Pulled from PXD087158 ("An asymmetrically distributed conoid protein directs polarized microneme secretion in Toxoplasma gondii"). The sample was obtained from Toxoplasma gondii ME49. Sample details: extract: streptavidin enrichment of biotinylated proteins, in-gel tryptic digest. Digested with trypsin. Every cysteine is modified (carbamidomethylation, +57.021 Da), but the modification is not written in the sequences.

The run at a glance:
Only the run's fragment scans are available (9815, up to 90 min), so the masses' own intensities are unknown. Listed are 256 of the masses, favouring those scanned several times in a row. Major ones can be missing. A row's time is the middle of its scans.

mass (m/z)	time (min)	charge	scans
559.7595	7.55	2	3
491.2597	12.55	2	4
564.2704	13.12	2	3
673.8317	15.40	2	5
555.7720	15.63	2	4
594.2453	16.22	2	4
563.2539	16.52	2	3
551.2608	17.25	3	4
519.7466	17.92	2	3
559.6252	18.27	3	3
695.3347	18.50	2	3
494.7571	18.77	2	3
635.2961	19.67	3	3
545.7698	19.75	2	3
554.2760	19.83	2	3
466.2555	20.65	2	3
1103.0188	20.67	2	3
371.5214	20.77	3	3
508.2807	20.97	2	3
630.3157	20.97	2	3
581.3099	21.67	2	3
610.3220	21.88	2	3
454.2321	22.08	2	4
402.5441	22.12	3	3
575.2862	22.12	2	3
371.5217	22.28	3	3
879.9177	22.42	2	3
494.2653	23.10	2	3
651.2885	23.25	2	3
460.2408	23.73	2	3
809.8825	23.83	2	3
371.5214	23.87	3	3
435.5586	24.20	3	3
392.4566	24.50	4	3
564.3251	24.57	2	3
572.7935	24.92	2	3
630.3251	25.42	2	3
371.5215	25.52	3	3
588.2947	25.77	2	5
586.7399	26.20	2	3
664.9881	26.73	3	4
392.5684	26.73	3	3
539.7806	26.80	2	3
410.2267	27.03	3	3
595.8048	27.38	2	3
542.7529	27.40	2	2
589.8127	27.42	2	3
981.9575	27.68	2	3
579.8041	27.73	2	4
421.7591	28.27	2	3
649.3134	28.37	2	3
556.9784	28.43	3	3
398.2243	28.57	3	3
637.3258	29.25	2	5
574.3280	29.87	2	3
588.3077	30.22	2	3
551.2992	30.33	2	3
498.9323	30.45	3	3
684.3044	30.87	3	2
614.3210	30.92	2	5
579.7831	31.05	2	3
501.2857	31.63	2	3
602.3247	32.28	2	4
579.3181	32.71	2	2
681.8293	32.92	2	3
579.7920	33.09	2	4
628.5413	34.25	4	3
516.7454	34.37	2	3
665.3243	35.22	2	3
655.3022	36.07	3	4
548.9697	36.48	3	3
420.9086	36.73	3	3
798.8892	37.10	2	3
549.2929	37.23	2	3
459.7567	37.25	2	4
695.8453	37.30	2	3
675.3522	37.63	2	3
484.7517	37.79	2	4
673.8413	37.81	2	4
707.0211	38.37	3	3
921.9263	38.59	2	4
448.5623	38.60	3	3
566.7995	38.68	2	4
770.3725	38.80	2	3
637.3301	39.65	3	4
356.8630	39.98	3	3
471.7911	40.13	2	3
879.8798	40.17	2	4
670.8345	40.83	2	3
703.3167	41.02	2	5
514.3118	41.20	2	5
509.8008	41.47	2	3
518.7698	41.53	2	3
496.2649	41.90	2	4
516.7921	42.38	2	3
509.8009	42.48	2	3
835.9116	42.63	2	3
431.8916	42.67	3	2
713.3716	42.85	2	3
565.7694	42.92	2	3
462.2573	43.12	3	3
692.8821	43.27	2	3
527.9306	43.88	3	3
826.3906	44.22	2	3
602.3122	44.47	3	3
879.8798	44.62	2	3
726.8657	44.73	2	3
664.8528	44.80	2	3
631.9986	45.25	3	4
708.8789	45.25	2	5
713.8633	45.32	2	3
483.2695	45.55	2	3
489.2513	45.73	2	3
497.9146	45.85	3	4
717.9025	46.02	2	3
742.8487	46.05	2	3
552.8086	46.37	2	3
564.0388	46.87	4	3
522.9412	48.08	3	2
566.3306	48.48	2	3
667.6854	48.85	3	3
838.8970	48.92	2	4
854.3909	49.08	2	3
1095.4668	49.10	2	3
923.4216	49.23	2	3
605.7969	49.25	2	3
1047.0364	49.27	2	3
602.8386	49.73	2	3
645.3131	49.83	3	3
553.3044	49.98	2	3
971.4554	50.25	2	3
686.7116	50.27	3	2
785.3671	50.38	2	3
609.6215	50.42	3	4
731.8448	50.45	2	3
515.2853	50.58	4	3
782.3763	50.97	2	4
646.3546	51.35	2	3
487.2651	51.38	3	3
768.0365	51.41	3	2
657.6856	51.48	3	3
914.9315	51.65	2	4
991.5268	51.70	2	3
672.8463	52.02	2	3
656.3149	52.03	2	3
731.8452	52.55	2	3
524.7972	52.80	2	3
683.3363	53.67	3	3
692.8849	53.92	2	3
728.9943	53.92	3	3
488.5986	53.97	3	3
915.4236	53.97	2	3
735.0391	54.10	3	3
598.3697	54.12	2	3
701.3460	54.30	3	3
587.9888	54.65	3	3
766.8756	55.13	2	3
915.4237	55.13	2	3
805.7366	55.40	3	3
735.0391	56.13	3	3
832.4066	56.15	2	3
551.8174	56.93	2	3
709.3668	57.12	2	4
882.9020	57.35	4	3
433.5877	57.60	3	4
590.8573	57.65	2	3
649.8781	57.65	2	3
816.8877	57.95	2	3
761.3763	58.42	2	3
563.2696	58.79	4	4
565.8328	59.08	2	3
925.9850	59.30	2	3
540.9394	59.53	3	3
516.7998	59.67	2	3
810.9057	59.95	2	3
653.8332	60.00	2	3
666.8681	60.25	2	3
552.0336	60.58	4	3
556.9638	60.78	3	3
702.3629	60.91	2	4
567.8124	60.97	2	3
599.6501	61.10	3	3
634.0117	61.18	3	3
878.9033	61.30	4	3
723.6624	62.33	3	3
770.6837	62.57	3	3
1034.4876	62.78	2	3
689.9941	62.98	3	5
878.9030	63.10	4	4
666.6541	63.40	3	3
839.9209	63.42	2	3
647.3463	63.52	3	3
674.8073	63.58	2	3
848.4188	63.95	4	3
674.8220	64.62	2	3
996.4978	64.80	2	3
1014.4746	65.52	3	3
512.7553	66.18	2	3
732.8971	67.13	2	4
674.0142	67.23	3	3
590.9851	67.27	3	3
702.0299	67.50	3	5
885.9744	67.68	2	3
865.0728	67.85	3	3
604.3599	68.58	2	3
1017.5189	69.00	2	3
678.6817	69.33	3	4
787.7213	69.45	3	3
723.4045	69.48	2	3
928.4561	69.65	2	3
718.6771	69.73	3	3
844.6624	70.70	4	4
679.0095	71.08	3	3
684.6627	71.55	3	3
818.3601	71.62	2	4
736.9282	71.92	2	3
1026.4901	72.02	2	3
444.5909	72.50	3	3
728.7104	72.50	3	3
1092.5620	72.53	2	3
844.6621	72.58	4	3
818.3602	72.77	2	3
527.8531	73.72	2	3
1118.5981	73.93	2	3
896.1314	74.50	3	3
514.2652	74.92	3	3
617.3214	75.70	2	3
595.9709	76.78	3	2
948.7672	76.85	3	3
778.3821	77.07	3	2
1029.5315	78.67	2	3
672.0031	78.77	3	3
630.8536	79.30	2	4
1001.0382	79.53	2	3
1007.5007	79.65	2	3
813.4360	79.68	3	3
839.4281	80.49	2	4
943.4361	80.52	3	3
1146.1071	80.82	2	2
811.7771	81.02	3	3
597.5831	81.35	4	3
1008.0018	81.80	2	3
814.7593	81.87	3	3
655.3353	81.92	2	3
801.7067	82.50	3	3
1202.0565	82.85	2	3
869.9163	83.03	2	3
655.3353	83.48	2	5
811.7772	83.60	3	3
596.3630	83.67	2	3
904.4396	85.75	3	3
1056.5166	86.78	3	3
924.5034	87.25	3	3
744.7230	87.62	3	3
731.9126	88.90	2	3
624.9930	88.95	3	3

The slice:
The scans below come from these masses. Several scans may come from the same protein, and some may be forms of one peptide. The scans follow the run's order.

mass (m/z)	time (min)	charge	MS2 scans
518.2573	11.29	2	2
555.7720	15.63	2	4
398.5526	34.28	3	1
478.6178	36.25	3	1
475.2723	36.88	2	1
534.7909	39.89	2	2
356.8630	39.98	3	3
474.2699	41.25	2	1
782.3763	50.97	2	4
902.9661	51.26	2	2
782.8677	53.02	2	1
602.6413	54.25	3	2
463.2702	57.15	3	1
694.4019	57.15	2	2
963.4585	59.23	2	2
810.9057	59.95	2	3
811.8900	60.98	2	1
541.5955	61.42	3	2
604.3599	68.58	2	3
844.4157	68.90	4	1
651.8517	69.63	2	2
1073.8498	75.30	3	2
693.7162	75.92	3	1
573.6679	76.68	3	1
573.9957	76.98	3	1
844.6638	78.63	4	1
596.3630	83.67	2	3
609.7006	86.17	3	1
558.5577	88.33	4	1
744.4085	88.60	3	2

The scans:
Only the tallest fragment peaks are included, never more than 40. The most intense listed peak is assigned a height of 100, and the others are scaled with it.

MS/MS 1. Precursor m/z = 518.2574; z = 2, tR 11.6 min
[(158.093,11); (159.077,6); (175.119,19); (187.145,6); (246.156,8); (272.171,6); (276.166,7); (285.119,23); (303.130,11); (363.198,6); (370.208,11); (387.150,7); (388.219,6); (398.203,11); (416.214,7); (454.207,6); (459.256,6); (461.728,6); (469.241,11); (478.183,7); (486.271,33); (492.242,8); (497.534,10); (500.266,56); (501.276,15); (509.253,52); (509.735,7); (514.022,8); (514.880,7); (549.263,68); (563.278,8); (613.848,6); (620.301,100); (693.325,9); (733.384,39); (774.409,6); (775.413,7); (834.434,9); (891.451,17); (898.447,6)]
Possible peptides:
1. GSGTIAGETSR 0.99
Source protein: Acetyl-CoA carboxylase ACC1 (TGRH88_000360, A0A7J6KFZ0)
Peaks accounted for: 175.119 [y1]; 363.198 [y3]; 492.242 [y4]; 549.263 [y5]; 620.301 [y6]; 733.384 [y7]; 834.434 [y8]; 891.451 [y9]; 303.130 [b4]; 416.214 [b5]; 158.093 [y1-NH3]; 285.119 [b4-H2O]; 398.203 [b5-H2O]; 469.241 [b6-H2O]; 388.219 [a5]; 509.253 [p-H2O^2]; 159.077 [internal GT]

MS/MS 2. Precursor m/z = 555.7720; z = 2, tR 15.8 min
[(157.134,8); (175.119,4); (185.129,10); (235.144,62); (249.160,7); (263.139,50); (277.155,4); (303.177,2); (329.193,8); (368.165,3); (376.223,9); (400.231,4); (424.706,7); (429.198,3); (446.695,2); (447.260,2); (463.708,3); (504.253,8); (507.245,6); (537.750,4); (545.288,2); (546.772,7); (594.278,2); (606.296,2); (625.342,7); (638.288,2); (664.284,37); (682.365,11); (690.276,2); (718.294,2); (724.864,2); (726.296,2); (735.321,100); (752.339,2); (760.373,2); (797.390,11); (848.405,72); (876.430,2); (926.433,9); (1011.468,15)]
Possible peptides:
1. VYIACNSGAR 0.99
Source protein: Acetyl-CoA carboxylase ACC1 (TGRH88_000360, A0A7J6KFZ0)
Peaks accounted for: 175.119 [y1]; 303.177 [y3]; 504.253 [y5]; 664.284 [y6]; 735.321 [y7]; 368.165 [y7^2]; 848.405 [y8]; 424.706 [y8^2]; 1011.468 [y9]; 263.139 [b2]; 376.223 [b3]; 447.260 [b4]; 718.294 [y7-NH3]; 235.144 [a2]; 546.772 [p-H2O^2]; 157.134 [internal IA-CO]; 185.129 [internal IA]; 249.160 [internal YI-CO]; 277.155 [internal YI]

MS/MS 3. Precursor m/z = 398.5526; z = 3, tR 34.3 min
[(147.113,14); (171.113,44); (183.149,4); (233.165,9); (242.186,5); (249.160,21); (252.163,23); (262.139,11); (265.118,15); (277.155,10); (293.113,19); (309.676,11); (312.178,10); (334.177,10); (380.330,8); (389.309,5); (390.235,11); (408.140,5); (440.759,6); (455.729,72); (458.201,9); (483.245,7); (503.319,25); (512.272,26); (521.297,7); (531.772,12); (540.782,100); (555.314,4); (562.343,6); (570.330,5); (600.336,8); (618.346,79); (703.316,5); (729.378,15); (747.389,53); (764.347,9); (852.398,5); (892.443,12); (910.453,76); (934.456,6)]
Possible peptides:
1. IGLYEN[+0.9840]LKDK 0.99
Source protein: Acetyl-CoA carboxylase ACC1 (TGRH88_000360, A0A7J6KFZ0)
Peaks accounted for: 147.113 [y1]; 262.139 [y2]; 390.235 [y3]; 503.319 [y4]; 252.163 [y4^2]; 618.346 [y5]; 309.676 [y5^2]; 747.389 [y6]; 910.453 [y7]; 455.729 [y7^2]; 512.272 [y8^2]; 540.782 [y9^2]; 171.113 [b2]; 600.336 [y5-H2O]; 729.378 [y6-H2O]; 892.443 [y7-H2O]; 531.772 [y9-H2O^2]; 242.186 [internal LK]; 249.160 [internal LY-CO]; 265.118 [internal YE-CO]; 277.155 [internal LY]; 293.113 [internal YE]; 334.177 [internal GLY]; 408.140 [internal YEN[+0.9840]]

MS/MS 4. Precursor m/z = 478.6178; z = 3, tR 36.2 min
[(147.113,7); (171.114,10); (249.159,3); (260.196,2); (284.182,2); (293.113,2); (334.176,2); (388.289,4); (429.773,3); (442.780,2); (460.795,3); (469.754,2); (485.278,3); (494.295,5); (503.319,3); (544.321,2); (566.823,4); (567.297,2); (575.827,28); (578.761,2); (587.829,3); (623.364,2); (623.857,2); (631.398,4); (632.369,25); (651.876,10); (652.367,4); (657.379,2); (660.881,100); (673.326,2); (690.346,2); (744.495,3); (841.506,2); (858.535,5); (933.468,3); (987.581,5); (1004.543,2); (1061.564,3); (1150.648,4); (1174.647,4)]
Compared with scan 3, this peptide measures about 240.20 Da heavier. Shared peaks include that scan's b2 and y1. Shifted by that mass, divided by the ion's charge: that scan's y5 to 858.535 (y7 here), y5^2 to 429.773 (y7^2 here), y6 to 987.581 (y8 here), y7 to 1150.648 (y9 here), y7^2 to 575.827 (y9^2 here).
Possible peptides:
1. IGLYENLKDKIK 0.99
Source protein: Acetyl-CoA carboxylase ACC1 (TGRH88_000360, A0A7J6KFZ0)
Peaks accounted for: 147.113 [y1]; 260.196 [y2]; 388.289 [y3]; 503.319 [y4]; 744.495 [y6]; 858.535 [y7]; 429.773 [y7^2]; 987.581 [y8]; 494.295 [y8^2]; 1150.648 [y9]; 575.827 [y9^2]; 632.369 [y10^2]; 660.881 [y11^2]; 171.114 [b2]; 690.346 [b6]; 1174.647 [b10]; 587.829 [b10^2]; 841.506 [y7-NH3]; 566.823 [y9-H2O^2]; 623.364 [y10-H2O^2]; 623.857 [y10-NH3^2]; 651.876 [y11-H2O^2]; 652.367 [y11-NH3^2]; 673.326 [b6-NH3]; 293.113 [internal YE]; 334.176 [internal GLY]

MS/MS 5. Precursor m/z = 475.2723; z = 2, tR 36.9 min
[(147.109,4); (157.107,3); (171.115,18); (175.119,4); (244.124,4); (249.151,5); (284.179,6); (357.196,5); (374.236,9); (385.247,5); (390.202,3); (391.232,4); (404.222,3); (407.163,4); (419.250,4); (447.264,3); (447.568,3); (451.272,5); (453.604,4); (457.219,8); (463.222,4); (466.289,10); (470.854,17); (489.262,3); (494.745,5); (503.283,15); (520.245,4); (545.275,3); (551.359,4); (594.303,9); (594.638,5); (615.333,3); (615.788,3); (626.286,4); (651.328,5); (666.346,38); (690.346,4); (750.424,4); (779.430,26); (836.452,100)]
Against scan 4, the neutral mass is about 484.30 Da lighter. Shared peaks include scan 4's b2 and b6. Moved by the same mass: scan 4's y7 to 374.236 (y3 here), y8 to 503.283 (y4 here), y9 to 666.346 (y5 here).
Possible peptides:
1. IGLYENLK 0.99
Source protein: Acetyl-CoA carboxylase ACC1 (TGRH88_000360, A0A7J6KFZ0)
Peaks accounted for: 374.236 [y3]; 503.283 [y4]; 666.346 [y5]; 779.430 [y6]; 836.452 [y7]; 171.115 [b2]; 447.264 [b4]; 690.346 [b6]; 463.222 [internal GLYE]

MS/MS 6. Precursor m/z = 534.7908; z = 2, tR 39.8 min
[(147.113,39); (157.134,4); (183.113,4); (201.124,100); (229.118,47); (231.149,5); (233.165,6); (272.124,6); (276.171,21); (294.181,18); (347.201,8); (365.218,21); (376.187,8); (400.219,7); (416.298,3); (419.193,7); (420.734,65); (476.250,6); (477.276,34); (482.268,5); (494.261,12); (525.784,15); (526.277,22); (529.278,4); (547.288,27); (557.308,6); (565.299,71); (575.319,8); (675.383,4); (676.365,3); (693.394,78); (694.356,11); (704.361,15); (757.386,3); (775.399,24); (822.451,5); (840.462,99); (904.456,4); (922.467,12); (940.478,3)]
Possible peptides:
1. DLFKAEAFK 0.99
Source protein: Acetyl-CoA carboxylase ACC1 (TGRH88_000360, A0A7J6KFZ0)
Peaks accounted for: 147.113 [y1]; 294.181 [y2]; 365.218 [y3]; 494.261 [y4]; 565.299 [y5]; 693.394 [y6]; 347.201 [y6^2]; 840.462 [y7]; 420.734 [y7^2]; 477.276 [y8^2]; 229.118 [b2]; 376.187 [b3]; 575.319 [b5]; 704.361 [b6]; 775.399 [b7]; 922.467 [b8]; 276.171 [y2-H2O]; 476.250 [y4-H2O]; 547.288 [y5-H2O]; 675.383 [y6-H2O]; 676.365 [y6-NH3]; 822.451 [y7-H2O]; 557.308 [b5-H2O]; 757.386 [b7-H2O]; 904.456 [b8-H2O]; 201.124 [a2]; 525.784 [p-H2O^2]; 526.277 [p-NH3^2]; 272.124 [internal AEA]; 400.219 [internal KAEA]; 419.193 [internal AEAF]

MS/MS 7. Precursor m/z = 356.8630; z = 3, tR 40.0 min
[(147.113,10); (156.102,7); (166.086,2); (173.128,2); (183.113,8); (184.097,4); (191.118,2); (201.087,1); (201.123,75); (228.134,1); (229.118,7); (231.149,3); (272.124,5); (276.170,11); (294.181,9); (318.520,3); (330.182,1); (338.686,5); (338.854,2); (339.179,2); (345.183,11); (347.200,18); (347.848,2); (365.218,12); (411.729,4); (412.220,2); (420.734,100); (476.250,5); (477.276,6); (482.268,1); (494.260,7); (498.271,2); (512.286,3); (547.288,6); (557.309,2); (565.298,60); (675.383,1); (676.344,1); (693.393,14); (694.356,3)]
Same neutral mass as scan 6, in a different charge state and at about the same time. The peaks in common include that scan's y2, y3, y4, y5, y6, y6^2, y7^2 and y8^2.
Possible peptides:
1. DLFKAEAFK 0.99
Source protein: Acetyl-CoA carboxylase ACC1 (TGRH88_000360, A0A7J6KFZ0)
Peaks accounted for: 147.113 [y1]; 294.181 [y2]; 365.218 [y3]; 183.113 [y3^2]; 494.260 [y4]; 565.298 [y5]; 693.393 [y6]; 347.200 [y6^2]; 420.734 [y7^2]; 477.276 [y8^2]; 318.520 [y8^3]; 229.118 [b2]; 276.170 [y2-H2O]; 476.250 [y4-H2O]; 547.288 [y5-H2O]; 675.383 [y6-H2O]; 338.686 [y6-NH3^2]; 411.729 [y7-H2O^2]; 412.220 [y7-NH3^2]; 557.309 [b5-H2O]; 201.123 [a2]; 201.087 [internal AE]; 272.124 [internal AEA]

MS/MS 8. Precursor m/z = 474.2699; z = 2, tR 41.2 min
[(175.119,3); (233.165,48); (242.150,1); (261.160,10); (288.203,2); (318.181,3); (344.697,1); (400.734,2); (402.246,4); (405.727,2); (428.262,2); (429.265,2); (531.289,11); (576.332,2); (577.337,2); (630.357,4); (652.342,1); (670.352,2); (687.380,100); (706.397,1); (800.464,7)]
Possible peptides:
1. FIGVENLR 0.99
Source protein: Acetyl-CoA carboxylase ACC1 (TGRH88_000360, A0A7J6KFZ0)
Peaks accounted for: 175.119 [y1]; 288.203 [y2]; 402.246 [y3]; 531.289 [y4]; 630.357 [y5]; 687.380 [y6]; 800.464 [y7]; 400.734 [y7^2]; 261.160 [b2]; 318.181 [b3]; 670.352 [y6-NH3]; 233.165 [a2]

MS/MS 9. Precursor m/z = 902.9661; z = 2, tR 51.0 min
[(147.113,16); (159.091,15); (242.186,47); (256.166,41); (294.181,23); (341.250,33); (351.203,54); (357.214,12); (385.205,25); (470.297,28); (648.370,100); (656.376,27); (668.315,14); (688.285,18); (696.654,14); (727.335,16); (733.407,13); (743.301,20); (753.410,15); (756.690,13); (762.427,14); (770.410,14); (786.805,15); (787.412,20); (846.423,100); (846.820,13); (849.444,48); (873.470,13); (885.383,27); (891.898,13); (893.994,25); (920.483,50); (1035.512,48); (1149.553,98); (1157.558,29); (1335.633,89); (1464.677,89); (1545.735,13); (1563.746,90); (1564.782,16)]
Possible peptides:
1. IKVEWNDASNPSLGFK 0.99
Source protein: Acetyl-CoA carboxylase ACC1 (TGRH88_000360, A0A7J6KFZ0)
Peaks accounted for: 147.113 [y1]; 294.181 [y2]; 351.203 [y3]; 648.370 [y6]; 849.444 [y8]; 920.483 [y9]; 1035.512 [y10]; 1149.553 [y11]; 1335.633 [y12]; 668.315 [y12^2]; 1464.677 [y13]; 1563.746 [y14]; 846.423 [y15^2]; 242.186 [b2]; 341.250 [b3]; 470.297 [b4]; 656.376 [b5]; 1157.558 [b10]; 1545.735 [y14-H2O]; 357.214 [internal KVE]; 159.091 [Imm-W]

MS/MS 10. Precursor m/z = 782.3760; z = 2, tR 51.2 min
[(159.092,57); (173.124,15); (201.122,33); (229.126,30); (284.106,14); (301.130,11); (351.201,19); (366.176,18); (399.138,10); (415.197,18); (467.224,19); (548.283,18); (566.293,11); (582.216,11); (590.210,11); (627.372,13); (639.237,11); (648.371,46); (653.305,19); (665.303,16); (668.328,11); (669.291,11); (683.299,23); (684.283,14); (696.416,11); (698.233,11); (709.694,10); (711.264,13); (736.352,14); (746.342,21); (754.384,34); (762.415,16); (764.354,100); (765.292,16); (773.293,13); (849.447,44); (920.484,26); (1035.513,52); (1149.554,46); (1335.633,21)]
Compared with scan 9, the neutral mass is about 241.18 Da lighter. The peaks in common include that scan's y3, y6, y8, y9, y10, y11 and y12. Moved by the same mass: that scan's b5 to 415.197 (b3 here).
Possible peptides:
1. VEWNDASNPSLGFK 0.99
Source protein: Acetyl-CoA carboxylase ACC1 (TGRH88_000360, A0A7J6KFZ0)
Peaks accounted for: 351.201 [y3]; 648.371 [y6]; 762.415 [y7]; 849.447 [y8]; 920.484 [y9]; 1035.513 [y10]; 1149.554 [y11]; 1335.633 [y12]; 415.197 [b3]; 201.122 [a2]; 301.130 [internal WN]; 159.092 [Imm-W]

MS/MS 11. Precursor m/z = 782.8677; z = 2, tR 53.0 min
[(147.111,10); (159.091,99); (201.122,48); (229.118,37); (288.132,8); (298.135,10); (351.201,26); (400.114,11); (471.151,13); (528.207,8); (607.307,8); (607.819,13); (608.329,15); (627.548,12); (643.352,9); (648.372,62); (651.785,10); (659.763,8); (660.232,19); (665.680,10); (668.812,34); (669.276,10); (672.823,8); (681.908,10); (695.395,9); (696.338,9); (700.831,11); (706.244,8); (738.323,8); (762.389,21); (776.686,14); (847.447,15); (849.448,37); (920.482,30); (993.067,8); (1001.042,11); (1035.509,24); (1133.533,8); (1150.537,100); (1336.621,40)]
Compared with scan 10, the neutral mass is about 0.98 Da heavier. Shared peaks include scan 10's y3, y6, y8, y9 and y10. Shifted by that mass: scan 10's y11 to 1150.537, y12 to 1336.621.
Possible peptides:
1. VEWN[+0.9840]DASNPSLGFK 0.99
Source protein: Acetyl-CoA carboxylase ACC1 (TGRH88_000360, A0A7J6KFZ0)
Peaks accounted for: 147.111 [y1]; 351.201 [y3]; 648.372 [y6]; 849.448 [y8]; 920.482 [y9]; 1035.509 [y10]; 1150.537 [y11]; 1336.621 [y12]; 668.812 [y12^2]; 229.118 [b2]; 201.122 [a2]; 159.091 [Imm-W]

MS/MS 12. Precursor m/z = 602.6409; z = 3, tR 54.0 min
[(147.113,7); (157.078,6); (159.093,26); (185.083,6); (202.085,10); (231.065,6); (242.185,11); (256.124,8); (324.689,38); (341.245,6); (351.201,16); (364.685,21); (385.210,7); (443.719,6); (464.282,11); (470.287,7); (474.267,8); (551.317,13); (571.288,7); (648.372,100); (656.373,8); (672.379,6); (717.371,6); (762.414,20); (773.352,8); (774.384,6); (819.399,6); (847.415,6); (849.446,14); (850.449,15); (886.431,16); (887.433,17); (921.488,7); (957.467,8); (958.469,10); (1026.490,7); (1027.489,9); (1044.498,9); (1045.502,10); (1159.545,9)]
Relative to scan 9, this peptide measures about 0.98 Da heavier. Shared peaks include that scan's b2, b5, y1, y3, y6 and y8.
Possible peptides:
1. IKVEWN[+0.9840]DASNPSLGFK 0.95
Source protein: Acetyl-CoA carboxylase ACC1 (TGRH88_000360, A0A7J6KFZ0)
Peaks accounted for: 147.113 [y1]; 351.201 [y3]; 464.282 [y4]; 551.317 [y5]; 648.372 [y6]; 324.689 [y6^2]; 762.414 [y7]; 849.446 [y8]; 242.185 [b2]; 656.373 [b5]; 886.431 [b7]; 443.719 [b7^2]; 957.467 [b8]; 1044.498 [b9]; 1026.490 [b9-H2O]; 159.093 [Imm-W]; 850.449 [y8 M+1]; 887.433 [b7 M+1]; 958.469 [b8 M+1]; 1027.489 [b9-H2O M+1]; 1045.502 [b9 M+1]

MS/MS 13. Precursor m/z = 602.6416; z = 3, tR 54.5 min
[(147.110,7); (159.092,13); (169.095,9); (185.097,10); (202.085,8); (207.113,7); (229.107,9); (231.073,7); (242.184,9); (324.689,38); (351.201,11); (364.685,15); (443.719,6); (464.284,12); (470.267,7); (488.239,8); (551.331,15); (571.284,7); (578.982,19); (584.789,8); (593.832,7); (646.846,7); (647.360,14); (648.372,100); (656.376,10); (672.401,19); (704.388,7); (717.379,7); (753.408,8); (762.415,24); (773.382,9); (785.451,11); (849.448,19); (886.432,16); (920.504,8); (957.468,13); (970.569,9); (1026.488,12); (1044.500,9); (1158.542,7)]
Same precursor as scan 12. Shared peaks include scan 12's b8, b9, y3, y4, y6, y6^2, y7 and y8.
Possible peptides:
1. IKVEWN[+0.9840]DASNPSLGFK 0.95
Source protein: Acetyl-CoA carboxylase ACC1 (TGRH88_000360, A0A7J6KFZ0)
Peaks accounted for: 351.201 [y3]; 464.284 [y4]; 648.372 [y6]; 324.689 [y6^2]; 762.415 [y7]; 849.448 [y8]; 242.184 [b2]; 656.376 [b5]; 886.432 [b7]; 443.719 [b7^2]; 957.468 [b8]; 1044.500 [b9]; 1158.542 [b10]; 1026.488 [b9-H2O]; 159.092 [Imm-W]

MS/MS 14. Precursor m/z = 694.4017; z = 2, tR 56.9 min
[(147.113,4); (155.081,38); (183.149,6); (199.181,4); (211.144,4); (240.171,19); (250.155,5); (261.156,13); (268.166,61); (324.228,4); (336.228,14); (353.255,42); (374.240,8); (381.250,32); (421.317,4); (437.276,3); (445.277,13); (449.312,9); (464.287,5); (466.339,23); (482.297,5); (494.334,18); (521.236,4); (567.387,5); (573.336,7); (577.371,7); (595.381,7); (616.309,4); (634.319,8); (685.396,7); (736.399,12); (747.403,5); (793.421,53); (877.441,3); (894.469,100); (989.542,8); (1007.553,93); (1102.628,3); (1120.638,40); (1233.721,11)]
Possible peptides:
1. GPLLLTGYQALNK 0.99
Source protein: Acetyl-CoA carboxylase ACC1 (TGRH88_000360, A0A7J6KFZ0)
Peaks accounted for: 147.113 [y1]; 261.156 [y2]; 374.240 [y3]; 445.277 [y4]; 573.336 [y5]; 736.399 [y6]; 793.421 [y7]; 894.469 [y8]; 1007.553 [y9]; 1120.638 [y10]; 1233.721 [y11]; 155.081 [b2]; 268.166 [b3]; 381.250 [b4]; 494.334 [b5]; 595.381 [b6]; 877.441 [y8-NH3]; 989.542 [y9-H2O]; 1102.628 [y10-H2O]; 250.155 [b3-H2O]; 577.371 [b6-H2O]; 240.171 [a3]; 353.255 [a4]; 466.339 [a5]; 567.387 [a6]; 685.396 [p-H2O^2]; 183.149 [internal PL-CO]; 211.144 [internal PL]; 324.228 [internal PLL]

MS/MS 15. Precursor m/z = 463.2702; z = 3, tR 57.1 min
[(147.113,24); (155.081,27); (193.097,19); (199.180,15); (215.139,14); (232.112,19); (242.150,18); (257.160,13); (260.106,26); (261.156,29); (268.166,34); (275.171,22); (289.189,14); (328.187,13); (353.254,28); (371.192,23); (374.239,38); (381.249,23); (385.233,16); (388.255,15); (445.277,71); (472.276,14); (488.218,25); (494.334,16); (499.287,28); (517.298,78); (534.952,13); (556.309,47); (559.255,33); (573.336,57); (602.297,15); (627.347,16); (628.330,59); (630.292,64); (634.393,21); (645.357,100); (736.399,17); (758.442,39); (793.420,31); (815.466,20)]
Same neutral mass as scan 14, at another charge and at about the same time. The peaks in common include that scan's b5, y1, y2, y3, y4, y5, y6 and y7.
Possible peptides:
1. GPLLLTGYQALNK 0.99
Source protein: Acetyl-CoA carboxylase ACC1 (TGRH88_000360, A0A7J6KFZ0)
Peaks accounted for: 147.113 [y1]; 261.156 [y2]; 374.239 [y3]; 445.277 [y4]; 573.336 [y5]; 736.399 [y6]; 793.420 [y7]; 155.081 [b2]; 268.166 [b3]; 381.249 [b4]; 494.334 [b5]; 815.466 [b8]; 556.309 [y5-NH3]; 634.393 [b7-H2O]; 353.254 [a4]

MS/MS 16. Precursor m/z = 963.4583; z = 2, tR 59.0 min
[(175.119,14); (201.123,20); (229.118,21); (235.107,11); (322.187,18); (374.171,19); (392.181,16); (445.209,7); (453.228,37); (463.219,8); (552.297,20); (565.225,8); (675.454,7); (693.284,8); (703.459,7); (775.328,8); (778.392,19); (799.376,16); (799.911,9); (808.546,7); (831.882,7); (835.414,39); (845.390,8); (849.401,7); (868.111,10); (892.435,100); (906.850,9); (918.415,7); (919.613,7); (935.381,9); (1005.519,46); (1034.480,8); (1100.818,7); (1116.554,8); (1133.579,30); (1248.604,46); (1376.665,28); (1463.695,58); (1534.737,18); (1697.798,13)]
Possible peptides:
1. EVYASQDQLGGPEVMFR 0.99
Source protein: Acetyl-CoA carboxylase ACC1 (TGRH88_000360, A0A7J6KFZ0)
Peaks accounted for: 175.119 [y1]; 322.187 [y2]; 453.228 [y3]; 552.297 [y4]; 778.392 [y6]; 835.414 [y7]; 892.435 [y8]; 1005.519 [y9]; 1133.579 [y10]; 1248.604 [y11]; 1376.665 [y12]; 1463.695 [y13]; 1534.737 [y14]; 1697.798 [y15]; 849.401 [y15^2]; 229.118 [b2]; 392.181 [b3]; 463.219 [b4]; 1034.480 [b9]; 1116.554 [y10-NH3]; 374.171 [b3-H2O]; 445.209 [b4-H2O]; 775.328 [b7-H2O]; 201.123 [a2]; 235.107 [internal YA]

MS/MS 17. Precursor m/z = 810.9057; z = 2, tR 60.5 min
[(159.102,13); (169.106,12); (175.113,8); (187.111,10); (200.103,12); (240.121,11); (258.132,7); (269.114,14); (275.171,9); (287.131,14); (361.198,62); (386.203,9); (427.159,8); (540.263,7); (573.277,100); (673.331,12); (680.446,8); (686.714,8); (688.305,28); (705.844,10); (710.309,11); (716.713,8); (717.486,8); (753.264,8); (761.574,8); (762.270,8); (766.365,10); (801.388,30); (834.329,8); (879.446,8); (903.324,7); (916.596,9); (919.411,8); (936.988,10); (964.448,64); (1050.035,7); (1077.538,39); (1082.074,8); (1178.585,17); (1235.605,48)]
Possible peptides:
1. VSAQGTLYLDPDWR 0.99
Source protein: Acetyl-CoA carboxylase ACC1 (TGRH88_000360, A0A7J6KFZ0)
Peaks accounted for: 361.198 [y2]; 573.277 [y4]; 688.305 [y5]; 801.388 [y6]; 964.448 [y7]; 1077.538 [y8]; 1178.585 [y9]; 1235.605 [y10]; 386.203 [b4]; 673.331 [y11-H2O^2]; 200.103 [internal AQ]

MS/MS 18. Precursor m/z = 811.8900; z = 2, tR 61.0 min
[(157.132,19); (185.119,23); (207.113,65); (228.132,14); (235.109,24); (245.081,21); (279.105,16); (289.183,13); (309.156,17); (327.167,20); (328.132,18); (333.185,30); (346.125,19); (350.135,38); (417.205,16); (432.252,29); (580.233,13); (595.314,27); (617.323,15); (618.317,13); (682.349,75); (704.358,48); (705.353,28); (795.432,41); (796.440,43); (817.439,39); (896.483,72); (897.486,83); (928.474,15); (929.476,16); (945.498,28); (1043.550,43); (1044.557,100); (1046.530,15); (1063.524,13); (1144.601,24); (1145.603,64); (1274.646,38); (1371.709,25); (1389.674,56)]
Possible peptides:
1. AYDETFTLSYVTGR 0.99
Source protein: Acetyl-CoA carboxylase ACC1 (TGRH88_000360, A0A7J6KFZ0)
Peaks accounted for: 333.185 [y3]; 432.252 [y4]; 595.314 [y5]; 682.349 [y6]; 795.432 [y7]; 896.483 [y8]; 1043.550 [y9]; 1144.601 [y10]; 235.109 [b2]; 350.135 [b3]; 580.233 [b5]; 207.113 [a2]; 346.125 [internal DET]

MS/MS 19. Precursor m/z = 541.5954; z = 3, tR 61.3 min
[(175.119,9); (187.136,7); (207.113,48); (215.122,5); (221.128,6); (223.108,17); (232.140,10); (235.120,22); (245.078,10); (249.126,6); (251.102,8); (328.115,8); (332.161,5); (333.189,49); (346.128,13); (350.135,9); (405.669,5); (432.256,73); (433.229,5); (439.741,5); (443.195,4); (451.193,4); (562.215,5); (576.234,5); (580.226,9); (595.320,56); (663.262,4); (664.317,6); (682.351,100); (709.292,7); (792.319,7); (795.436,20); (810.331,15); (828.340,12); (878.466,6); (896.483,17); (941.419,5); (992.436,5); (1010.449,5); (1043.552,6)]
Same neutral mass as scan 18, in a different charge state and at about the same time. Recurring here: scan 18's b5, y3, y4, y5, y6, y7, y8 and y9.
Possible peptides:
1. AYDETFTLSYVTGR 0.99
Source protein: Acetyl-CoA carboxylase ACC1 (TGRH88_000360, A0A7J6KFZ0)
Peaks accounted for: 175.119 [y1]; 232.140 [y2]; 333.189 [y3]; 432.256 [y4]; 595.320 [y5]; 682.351 [y6]; 795.436 [y7]; 896.483 [y8]; 1043.552 [y9]; 350.135 [b3]; 580.226 [b5]; 828.340 [b7]; 941.419 [b8]; 878.466 [y8-H2O]; 439.741 [y8-H2O^2]; 562.215 [b5-H2O]; 810.331 [b7-H2O]; 1010.449 [b9-H2O]; 207.113 [a2]; 223.108 [internal SY-CO]; 245.078 [internal DE]; 251.102 [internal SY]

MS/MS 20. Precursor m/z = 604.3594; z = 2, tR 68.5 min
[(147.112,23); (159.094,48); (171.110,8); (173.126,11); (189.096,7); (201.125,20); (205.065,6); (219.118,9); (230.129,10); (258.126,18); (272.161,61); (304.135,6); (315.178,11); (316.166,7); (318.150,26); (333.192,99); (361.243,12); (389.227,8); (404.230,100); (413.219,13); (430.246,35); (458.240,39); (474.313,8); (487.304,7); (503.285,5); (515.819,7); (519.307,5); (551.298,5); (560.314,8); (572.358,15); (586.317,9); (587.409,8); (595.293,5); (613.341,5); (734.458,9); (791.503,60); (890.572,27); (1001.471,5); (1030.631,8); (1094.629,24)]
Possible peptides:
1. IGM[+15.9949]VGFLITLK 0.99
Source protein: Acetyl-CoA carboxylase ACC1 (TGRH88_000360, A0A7J6KFZ0)
Peaks accounted for: 147.112 [y1]; 361.243 [y3]; 587.409 [y5]; 791.503 [y7]; 890.572 [y8]; 519.307 [y9^2]; 1094.629 [y10]; 171.110 [b2]; 318.150 [b3]; 1030.631 [y10-CH4SO]; 572.358 [p-CH4SO^2]; 304.135 [internal GM[+15.9949]V]

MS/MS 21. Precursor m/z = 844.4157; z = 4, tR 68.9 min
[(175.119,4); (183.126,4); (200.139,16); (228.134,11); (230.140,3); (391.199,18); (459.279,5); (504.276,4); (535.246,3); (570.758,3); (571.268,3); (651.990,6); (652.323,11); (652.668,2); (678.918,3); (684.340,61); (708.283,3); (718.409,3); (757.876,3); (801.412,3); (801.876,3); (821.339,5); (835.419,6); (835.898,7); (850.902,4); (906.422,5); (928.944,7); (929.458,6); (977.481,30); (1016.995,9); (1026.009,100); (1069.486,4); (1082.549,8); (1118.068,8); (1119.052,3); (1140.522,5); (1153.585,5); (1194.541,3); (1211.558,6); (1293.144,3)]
Possible peptides:
1. NLYLSAEDYAALPPGVVSGHFEEAVNGDQRR 0.90
Source protein: Acetyl-CoA carboxylase ACC1 (TGRH88_000360, A0A7J6KFZ0)
Peaks accounted for: 175.119 [y1]; 459.279 [y3]; 850.902 [y15^2]; 977.481 [y18^2]; 651.990 [y18^3]; 1026.009 [y19^2]; 684.340 [y19^3]; 1082.549 [y20^2]; 1118.068 [y21^2]; 1153.585 [y22^2]; 228.134 [b2]; 391.199 [b3]; 906.422 [b8]; 1069.486 [b9]; 1140.522 [b10]; 1211.558 [b11]; 1016.995 [y19-H2O^2]; 1194.541 [b11-NH3]; 200.139 [a2]; 652.323 [y18^3 M+1]

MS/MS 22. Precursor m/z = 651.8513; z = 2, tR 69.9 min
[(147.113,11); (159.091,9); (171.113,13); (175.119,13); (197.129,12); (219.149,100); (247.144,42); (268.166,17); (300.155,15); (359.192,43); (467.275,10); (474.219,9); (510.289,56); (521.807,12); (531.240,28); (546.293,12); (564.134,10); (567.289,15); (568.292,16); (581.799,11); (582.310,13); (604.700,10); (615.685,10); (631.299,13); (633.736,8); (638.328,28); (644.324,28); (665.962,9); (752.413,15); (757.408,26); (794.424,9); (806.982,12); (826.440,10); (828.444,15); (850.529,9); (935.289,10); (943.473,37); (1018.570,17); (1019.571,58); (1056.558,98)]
Possible peptides:
1. FVLDAIIGDPDK 0.99
Source protein: Acetyl-CoA carboxylase ACC1 (TGRH88_000360, A0A7J6KFZ0)
Peaks accounted for: 147.113 [y1]; 359.192 [y3]; 474.219 [y4]; 531.240 [y5]; 644.324 [y6]; 757.408 [y7]; 828.444 [y8]; 943.473 [y9]; 1056.558 [y10]; 247.144 [b2]; 546.293 [b5]; 219.149 [a2]; 171.113 [internal IG]; 300.155 [internal LDA]

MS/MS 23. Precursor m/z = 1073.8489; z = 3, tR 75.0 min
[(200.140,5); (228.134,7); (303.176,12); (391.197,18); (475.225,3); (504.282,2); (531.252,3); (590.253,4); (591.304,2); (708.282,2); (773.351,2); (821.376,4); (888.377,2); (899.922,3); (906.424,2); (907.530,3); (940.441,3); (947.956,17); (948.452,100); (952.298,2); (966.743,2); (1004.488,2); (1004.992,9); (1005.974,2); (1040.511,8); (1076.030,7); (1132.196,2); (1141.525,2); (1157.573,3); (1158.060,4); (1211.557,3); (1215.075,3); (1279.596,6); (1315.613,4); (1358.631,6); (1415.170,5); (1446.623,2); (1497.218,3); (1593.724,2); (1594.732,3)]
Relative to scan 21, the neutral mass is about 155.11 Da lighter. Shared peaks include that scan's b2, b3, b8 and b11. Moved by the same mass, divided by the ion's charge: that scan's y15^2 to 773.351 (y14^2 here), y18^2 to 899.922 (y17^2 here), y19^2 to 948.452 (y18^2 here), y20^2 to 1004.992 (y19^2 here), y21^2 to 1040.511 (y20^2 here).
Possible peptides:
1. NLYLSAEDYAALPPGVVSGHFEEAVN[+0.9840]GDQR 0.98
Source protein: Acetyl-CoA carboxylase ACC1 (TGRH88_000360, A0A7J6KFZ0)
Peaks accounted for: 303.176 [y2]; 475.225 [y4]; 590.253 [y5]; 1446.623 [y13]; 773.351 [y14^2]; 899.922 [y17^2]; 948.452 [y18^2]; 1004.992 [y19^2]; 1040.511 [y20^2]; 1076.030 [y21^2]; 1157.573 [y22^2]; 1215.075 [y23^2]; 1279.596 [y24^2]; 1358.631 [y26^2]; 1415.170 [y27^2]; 228.134 [b2]; 391.197 [b3]; 504.282 [b4]; 906.424 [b8]; 1211.557 [b11]; 200.140 [a2]

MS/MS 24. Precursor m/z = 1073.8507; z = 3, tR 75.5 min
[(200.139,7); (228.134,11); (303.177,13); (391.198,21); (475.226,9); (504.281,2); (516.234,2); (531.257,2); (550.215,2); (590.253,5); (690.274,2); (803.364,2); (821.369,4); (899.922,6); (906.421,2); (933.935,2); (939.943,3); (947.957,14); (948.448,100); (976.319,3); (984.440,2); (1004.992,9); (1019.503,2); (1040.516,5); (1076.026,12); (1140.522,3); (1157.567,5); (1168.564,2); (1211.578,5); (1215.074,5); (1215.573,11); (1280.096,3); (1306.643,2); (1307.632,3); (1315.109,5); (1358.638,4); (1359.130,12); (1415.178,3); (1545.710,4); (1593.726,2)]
The same precursor as scan 23. Shared peaks include that scan's y18^2, y19^2, y20^2, y21^2, y22^2, y23^2, y26^2 and y27^2.
Possible peptides:
1. NLYLSAEDYAALPPGVVSGHFEEAVN[+0.9840]GDQR 0.98
Source protein: Acetyl-CoA carboxylase ACC1 (TGRH88_000360, A0A7J6KFZ0)
Peaks accounted for: 303.177 [y2]; 475.226 [y4]; 590.253 [y5]; 1545.710 [y14]; 899.922 [y17^2]; 948.448 [y18^2]; 1004.992 [y19^2]; 1040.516 [y20^2]; 1076.026 [y21^2]; 1157.567 [y22^2]; 1215.074 [y23^2]; 1315.109 [y25^2]; 1358.638 [y26^2]; 1415.178 [y27^2]; 228.134 [b2]; 391.198 [b3]; 504.281 [b4]; 906.421 [b8]; 1140.522 [b10]; 939.943 [y18-NH3^2]; 1306.643 [b12-H2O]; 1307.632 [b12-NH3]; 1019.503 [b20-NH3^2]; 200.139 [a2]; 1215.573 [y23^2 M+1]; 1359.130 [y26^2 M+1]

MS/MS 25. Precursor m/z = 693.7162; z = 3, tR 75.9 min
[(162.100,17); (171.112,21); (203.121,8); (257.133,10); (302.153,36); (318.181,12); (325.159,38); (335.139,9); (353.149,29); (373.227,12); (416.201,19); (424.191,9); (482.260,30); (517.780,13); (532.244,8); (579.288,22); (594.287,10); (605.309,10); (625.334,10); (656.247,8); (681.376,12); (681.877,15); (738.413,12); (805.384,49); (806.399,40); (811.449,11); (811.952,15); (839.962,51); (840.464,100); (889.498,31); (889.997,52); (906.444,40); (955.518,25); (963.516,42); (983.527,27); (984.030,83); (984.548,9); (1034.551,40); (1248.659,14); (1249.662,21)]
Possible peptides:
1. IGMVGFLITLKTPEYPSGR 0.99
Source protein: Acetyl-CoA carboxylase ACC1 (TGRH88_000360, A0A7J6KFZ0)
Peaks accounted for: 579.288 [y5]; 805.384 [y7]; 1248.659 [y11]; 681.376 [y12^2]; 811.449 [y14^2]; 839.962 [y15^2]; 889.498 [y16^2]; 983.527 [y18^2]; 171.112 [b2]; 302.153 [b3]; 605.309 [b6]; 318.181 [internal GFL]; 681.877 [y12^2 M+1]; 811.952 [y14^2 M+1]; 840.464 [y15^2 M+1]; 889.997 [y16^2 M+1]; 1249.662 [y11 M+1]

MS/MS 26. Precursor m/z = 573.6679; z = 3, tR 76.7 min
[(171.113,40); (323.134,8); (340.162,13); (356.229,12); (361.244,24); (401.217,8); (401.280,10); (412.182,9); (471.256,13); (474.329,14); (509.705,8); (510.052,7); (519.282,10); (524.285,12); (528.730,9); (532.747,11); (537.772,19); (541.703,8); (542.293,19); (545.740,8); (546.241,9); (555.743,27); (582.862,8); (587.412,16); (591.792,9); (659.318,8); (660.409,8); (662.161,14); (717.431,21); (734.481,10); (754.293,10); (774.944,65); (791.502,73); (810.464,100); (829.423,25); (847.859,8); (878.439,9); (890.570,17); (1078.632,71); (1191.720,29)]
Against scan 20, this peptide measures about 511.28 Da heavier. The peaks in common include that scan's y3, y5, y7 and y8. Shifted by that mass, divided by the ion's charge: scan 20's b3 to 829.423 (b8 here), y9^2 to 774.944 (y14^2 here).
Possible peptides:
1. VADNKIGMVGFLITLK 0.99
Source protein: Acetyl-CoA carboxylase ACC1 (TGRH88_000360, A0A7J6KFZ0)
Peaks accounted for: 361.244 [y3]; 474.329 [y4]; 587.412 [y5]; 734.481 [y6]; 791.502 [y7]; 890.570 [y8]; 1078.632 [y10]; 1191.720 [y11]; 660.409 [y12^2]; 717.431 [y13^2]; 774.944 [y14^2]; 810.464 [y15^2]; 171.113 [b2]; 829.423 [b8]; 356.229 [internal NKI]; 471.256 [internal DNKI]

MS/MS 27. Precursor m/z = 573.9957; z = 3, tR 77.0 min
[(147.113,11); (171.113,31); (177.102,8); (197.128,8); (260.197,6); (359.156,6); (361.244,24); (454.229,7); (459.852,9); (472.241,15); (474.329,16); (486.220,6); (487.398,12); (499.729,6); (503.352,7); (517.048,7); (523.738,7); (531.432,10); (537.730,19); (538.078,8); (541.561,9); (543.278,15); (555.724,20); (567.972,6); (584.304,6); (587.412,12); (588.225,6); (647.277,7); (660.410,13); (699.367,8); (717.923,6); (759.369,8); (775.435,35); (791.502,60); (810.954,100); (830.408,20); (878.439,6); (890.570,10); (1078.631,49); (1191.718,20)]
Against scan 26, the neutral mass is about 0.98 Da heavier. Recurring here: scan 26's y3, y4, y5, y7, y8, y10, y11 and y12^2. Shifted by that mass, divided by the ion's charge: that scan's b8 to 830.408, y13^2 to 717.923, y14^2 to 775.435, y15^2 to 810.954.
Possible peptides:
1. VADN[+0.9840]KIGMVGFLITLK 0.99
Source protein: Acetyl-CoA carboxylase ACC1 (TGRH88_000360, A0A7J6KFZ0)
Peaks accounted for: 147.113 [y1]; 260.197 [y2]; 361.244 [y3]; 474.329 [y4]; 587.412 [y5]; 791.502 [y7]; 890.570 [y8]; 1078.631 [y10]; 1191.718 [y11]; 660.410 [y12^2]; 717.923 [y13^2]; 775.435 [y14^2]; 810.954 [y15^2]; 171.113 [b2]; 699.367 [b7]; 830.408 [b8]; 359.156 [internal DN[+0.9840]K]; 472.241 [internal DN[+0.9840]KI]

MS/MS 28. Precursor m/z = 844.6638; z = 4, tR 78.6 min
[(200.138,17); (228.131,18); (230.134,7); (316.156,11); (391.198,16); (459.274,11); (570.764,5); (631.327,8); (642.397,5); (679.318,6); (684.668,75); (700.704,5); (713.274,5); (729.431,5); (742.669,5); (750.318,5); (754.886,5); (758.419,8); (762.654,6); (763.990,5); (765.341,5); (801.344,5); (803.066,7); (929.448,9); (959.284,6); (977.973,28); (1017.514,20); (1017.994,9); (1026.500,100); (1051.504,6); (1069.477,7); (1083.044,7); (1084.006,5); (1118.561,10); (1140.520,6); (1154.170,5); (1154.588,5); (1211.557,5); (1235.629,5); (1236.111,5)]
Against scan 21, this peptide measures about 0.99 Da heavier. Recurring here: scan 21's b2, b3, b9, b10, b11 and y3. Moved by the same mass, divided by the ion's charge: scan 21's y18^2 to 977.973, y19^2 to 1026.500, y19^3 to 684.668, y20^2 to 1083.044, y21^2 to 1118.561.
Possible peptides:
1. NLYLSAEDYAALPPGVVSGHFEEAVN[+0.9840]GDQRR 0.75
2. anything else 0.25
Source protein: Acetyl-CoA carboxylase ACC1 (TGRH88_000360, A0A7J6KFZ0), if the peptide is right
Peaks accounted for: 459.274 [y3]; 631.327 [y5]; 929.448 [y17^2]; 977.973 [y18^2]; 1026.500 [y19^2]; 684.668 [y19^3]; 1083.044 [y20^2]; 1118.561 [y21^2]; 228.131 [b2]; 391.198 [b3]; 1069.477 [b9]; 1140.520 [b10]; 1211.557 [b11]; 1017.994 [y19-NH3^2]; 200.138 [a2]

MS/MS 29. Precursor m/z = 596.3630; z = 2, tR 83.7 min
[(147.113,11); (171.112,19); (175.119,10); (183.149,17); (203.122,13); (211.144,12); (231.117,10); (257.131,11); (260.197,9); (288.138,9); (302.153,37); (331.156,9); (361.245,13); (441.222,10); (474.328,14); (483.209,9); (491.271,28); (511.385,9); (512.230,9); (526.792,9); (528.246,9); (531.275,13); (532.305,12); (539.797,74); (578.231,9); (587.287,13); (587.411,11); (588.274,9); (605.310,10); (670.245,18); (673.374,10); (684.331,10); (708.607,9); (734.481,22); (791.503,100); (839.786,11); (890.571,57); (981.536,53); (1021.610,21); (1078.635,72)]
Relative to scan 20, this peptide measures about 15.99 Da lighter. The peaks in common include that scan's b2, y1, y3, y5, y7 and y8. Moved by the same mass: scan 20's b3 to 302.153, y10 to 1078.635.
Possible peptides:
1. IGMVGFLITLK 0.99
Source protein: Acetyl-CoA carboxylase ACC1 (TGRH88_000360, A0A7J6KFZ0)
Peaks accounted for: 147.113 [y1]; 260.197 [y2]; 361.245 [y3]; 474.328 [y4]; 587.411 [y5]; 734.481 [y6]; 791.503 [y7]; 890.571 [y8]; 1021.610 [y9]; 1078.635 [y10]; 171.112 [b2]; 302.153 [b3]; 605.310 [b6]; 203.122 [internal MV-CO]; 231.117 [internal MV]; 288.138 [internal GMV]

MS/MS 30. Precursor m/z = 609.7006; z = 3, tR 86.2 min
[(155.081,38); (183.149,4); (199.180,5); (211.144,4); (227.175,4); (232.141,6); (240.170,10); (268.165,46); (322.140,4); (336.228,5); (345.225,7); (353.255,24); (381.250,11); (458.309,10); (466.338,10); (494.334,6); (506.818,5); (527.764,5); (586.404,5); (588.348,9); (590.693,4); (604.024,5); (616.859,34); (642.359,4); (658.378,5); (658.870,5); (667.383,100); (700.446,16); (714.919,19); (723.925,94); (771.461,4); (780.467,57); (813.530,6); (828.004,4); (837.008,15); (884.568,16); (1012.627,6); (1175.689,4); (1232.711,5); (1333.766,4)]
Relative to scan 14, this peptide measures about 439.29 Da heavier. The peaks in common include that scan's b2, b3, b4 and b5. Moved by the same mass: that scan's y1 to 586.404 (y5 here), y2 to 700.446 (y6 here), y3 to 813.530 (y7 here), y4 to 884.568 (y8 here), y5 to 1012.627 (y9 here).
Possible peptides:
1. GPLLLTGYQALNKLLGR 0.99
Source protein: Acetyl-CoA carboxylase ACC1 (TGRH88_000360, A0A7J6KFZ0)
Peaks accounted for: 232.141 [y2]; 345.225 [y3]; 458.309 [y4]; 586.404 [y5]; 700.446 [y6]; 813.530 [y7]; 884.568 [y8]; 1012.627 [y9]; 506.818 [y9^2]; 1175.689 [y10]; 588.348 [y10^2]; 1232.711 [y11]; 616.859 [y11^2]; 1333.766 [y12]; 667.383 [y12^2]; 723.925 [y13^2]; 780.467 [y14^2]; 837.008 [y15^2]; 590.693 [y16^3]; 155.081 [b2]; 268.165 [b3]; 381.250 [b4]; 494.334 [b5]; 658.378 [y12-H2O^2]; 658.870 [y12-NH3^2]; 714.919 [y13-H2O^2]; 771.461 [y14-H2O^2]; 828.004 [y15-H2O^2]; 240.170 [a3]; 353.255 [a4]; 466.338 [a5]; 604.024 [p-NH3^3]; 183.149 [internal PL-CO]; 199.180 [internal LL-CO]; 211.144 [internal PL]; 227.175 [internal LL]; 322.140 [internal TGY]

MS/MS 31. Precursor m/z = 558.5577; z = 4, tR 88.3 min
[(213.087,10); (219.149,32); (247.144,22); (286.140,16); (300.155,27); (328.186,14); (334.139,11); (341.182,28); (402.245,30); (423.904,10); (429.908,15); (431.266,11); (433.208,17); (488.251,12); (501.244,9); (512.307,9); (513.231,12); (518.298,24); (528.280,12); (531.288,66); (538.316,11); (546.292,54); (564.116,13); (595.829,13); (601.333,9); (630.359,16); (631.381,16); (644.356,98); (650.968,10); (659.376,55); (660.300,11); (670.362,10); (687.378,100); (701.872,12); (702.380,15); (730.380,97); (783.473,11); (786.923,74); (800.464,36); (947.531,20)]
Compared with scan 8, the neutral mass is about 1283.68 Da heavier. The peaks in common include scan 8's y3, y4, y5, y6 and y7.
Possible peptides:
1. FVLDAIIGDPDKFIGVENLR 0.99
Source protein: Acetyl-CoA carboxylase ACC1 (TGRH88_000360, A0A7J6KFZ0)
Peaks accounted for: 402.245 [y3]; 531.288 [y4]; 630.359 [y5]; 687.378 [y6]; 800.464 [y7]; 947.531 [y8]; 538.316 [y9^2]; 595.829 [y10^2]; 644.356 [y11^2]; 429.908 [y11^3]; 701.872 [y12^2]; 730.380 [y13^2]; 786.923 [y14^2]; 247.144 [b2]; 546.292 [b5]; 659.376 [b6]; 528.280 [b5-H2O]; 219.149 [a2]; 518.298 [a5]; 631.381 [a6]; 213.087 [internal DP]; 286.140 [internal IGD]; 300.155 [internal LDA]; 328.186 [internal VLD]; 341.182 [internal PDK]; 488.251 [internal PDKF]; 601.333 [internal PDKFI]; 702.380 [y12^2 M+1]

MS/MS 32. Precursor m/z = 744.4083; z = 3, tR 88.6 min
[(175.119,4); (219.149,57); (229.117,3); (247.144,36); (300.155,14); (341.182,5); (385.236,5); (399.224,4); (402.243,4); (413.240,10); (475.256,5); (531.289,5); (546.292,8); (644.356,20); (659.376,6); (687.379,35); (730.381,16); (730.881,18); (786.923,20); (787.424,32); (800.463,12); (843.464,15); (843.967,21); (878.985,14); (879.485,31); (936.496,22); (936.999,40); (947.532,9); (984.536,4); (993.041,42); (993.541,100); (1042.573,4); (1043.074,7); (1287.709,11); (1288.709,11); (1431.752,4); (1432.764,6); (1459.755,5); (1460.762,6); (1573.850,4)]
Same neutral mass as scan 31, at another charge and at about the same time. The peaks in common include scan 31's y3, y4, y6, y7, y8, y11^2, y13^2 and y14^2.
Possible peptides:
1. FVLDAIIGDPDKFIGVENLR 0.99
Source protein: Acetyl-CoA carboxylase ACC1 (TGRH88_000360, A0A7J6KFZ0)
Peaks accounted for: 175.119 [y1]; 402.243 [y3]; 531.289 [y4]; 687.379 [y6]; 800.463 [y7]; 947.532 [y8]; 1287.709 [y11]; 644.356 [y11^2]; 1459.755 [y13]; 730.381 [y13^2]; 786.923 [y14^2]; 843.464 [y15^2]; 878.985 [y16^2]; 936.496 [y17^2]; 993.041 [y18^2]; 1042.573 [y19^2]; 247.144 [b2]; 475.256 [b4]; 546.292 [b5]; 659.376 [b6]; 1431.752 [b13]; 219.149 [a2]; 229.117 [internal LD]; 300.155 [internal LDA]; 341.182 [internal PDK]; 399.224 [internal VLDA]; 413.240 [internal LDAI]; 730.881 [y13^2 M+1]; 787.424 [y14^2 M+1]; 843.967 [y15^2 M+1]; 936.999 [y17^2 M+1]; 1043.074 [y19^2 M+1]; 1288.709 [y11 M+1]; 1432.764 [b13 M+1]; 1460.762 [y13 M+1]

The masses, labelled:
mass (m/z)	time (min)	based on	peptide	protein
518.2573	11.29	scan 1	GSGTIAGETSR	Acetyl-CoA carboxylase ACC1 (A0A7J6KFZ0)
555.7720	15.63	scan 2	VYIACNSGAR	Acetyl-CoA carboxylase ACC1 (A0A7J6KFZ0)
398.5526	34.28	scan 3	IGLYEN[+0.9840]LKDK	Acetyl-CoA carboxylase ACC1 (A0A7J6KFZ0)
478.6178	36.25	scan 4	IGLYENLKDKIK	Acetyl-CoA carboxylase ACC1 (A0A7J6KFZ0)
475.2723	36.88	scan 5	IGLYENLK	Acetyl-CoA carboxylase ACC1 (A0A7J6KFZ0)
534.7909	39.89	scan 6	DLFKAEAFK	Acetyl-CoA carboxylase ACC1 (A0A7J6KFZ0)
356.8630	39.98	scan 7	DLFKAEAFK	Acetyl-CoA carboxylase ACC1 (A0A7J6KFZ0)
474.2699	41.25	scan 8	FIGVENLR	Acetyl-CoA carboxylase ACC1 (A0A7J6KFZ0)
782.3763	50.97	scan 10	VEWNDASNPSLGFK	Acetyl-CoA carboxylase ACC1 (A0A7J6KFZ0)
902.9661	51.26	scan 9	IKVEWNDASNPSLGFK	Acetyl-CoA carboxylase ACC1 (A0A7J6KFZ0)
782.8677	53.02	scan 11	VEWN[+0.9840]DASNPSLGFK	Acetyl-CoA carboxylase ACC1 (A0A7J6KFZ0)
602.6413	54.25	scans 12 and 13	IKVEWN[+0.9840]DASNPSLGFK	Acetyl-CoA carboxylase ACC1 (A0A7J6KFZ0)
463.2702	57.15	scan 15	GPLLLTGYQALNK	Acetyl-CoA carboxylase ACC1 (A0A7J6KFZ0)
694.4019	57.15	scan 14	GPLLLTGYQALNK	Acetyl-CoA carboxylase ACC1 (A0A7J6KFZ0)
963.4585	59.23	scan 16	EVYASQDQLGGPEVMFR	Acetyl-CoA carboxylase ACC1 (A0A7J6KFZ0)
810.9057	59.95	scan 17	VSAQGTLYLDPDWR	Acetyl-CoA carboxylase ACC1 (A0A7J6KFZ0)
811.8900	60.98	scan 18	AYDETFTLSYVTGR	Acetyl-CoA carboxylase ACC1 (A0A7J6KFZ0)
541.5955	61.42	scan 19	AYDETFTLSYVTGR	Acetyl-CoA carboxylase ACC1 (A0A7J6KFZ0)
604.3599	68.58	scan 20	IGM[+15.9949]VGFLITLK	Acetyl-CoA carboxylase ACC1 (A0A7J6KFZ0)
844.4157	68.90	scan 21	NLYLSAEDYAALPPGVVSGHFEEAVNGDQRR	Acetyl-CoA carboxylase ACC1 (A0A7J6KFZ0)
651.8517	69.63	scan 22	FVLDAIIGDPDK	Acetyl-CoA carboxylase ACC1 (A0A7J6KFZ0)
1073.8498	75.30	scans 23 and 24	NLYLSAEDYAALPPGVVSGHFEEAVN[+0.9840]GDQR	Acetyl-CoA carboxylase ACC1 (A0A7J6KFZ0)
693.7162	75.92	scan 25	IGMVGFLITLKTPEYPSGR	Acetyl-CoA carboxylase ACC1 (A0A7J6KFZ0)
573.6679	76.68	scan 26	VADNKIGMVGFLITLK	Acetyl-CoA carboxylase ACC1 (A0A7J6KFZ0)
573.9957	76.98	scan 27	VADN[+0.9840]KIGMVGFLITLK	Acetyl-CoA carboxylase ACC1 (A0A7J6KFZ0)
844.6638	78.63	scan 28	NLYLSAEDYAALPPGVVSGHFEEAVN[+0.9840]GDQRR (uncertain)	Acetyl-CoA carboxylase ACC1 (A0A7J6KFZ0), if the peptide is right
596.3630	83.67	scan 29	IGMVGFLITLK	Acetyl-CoA carboxylase ACC1 (A0A7J6KFZ0)
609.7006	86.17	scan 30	GPLLLTGYQALNKLLGR	Acetyl-CoA carboxylase ACC1 (A0A7J6KFZ0)
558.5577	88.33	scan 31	FVLDAIIGDPDKFIGVENLR	Acetyl-CoA carboxylase ACC1 (A0A7J6KFZ0)
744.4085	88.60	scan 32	FVLDAIIGDPDKFIGVENLR	Acetyl-CoA carboxylase ACC1 (A0A7J6KFZ0)

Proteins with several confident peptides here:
- Scans 1, 2, 3, 4, 5, 6, 7, 8, 9, 10, 11, 12, 13, 14, 15, 16, 17, 18, 19, 20, 21, 22, 23, 24, 25, 26, 27, 29, 30, 31 and 32: 21 peptides of Acetyl-CoA carboxylase ACC1 (TGRH88_000360, A0A7J6KFZ0). These scans cover residues 1909-1955, 1994-2105 and 2126-2159 of its 2600 residues. Scan 28 may belong here too.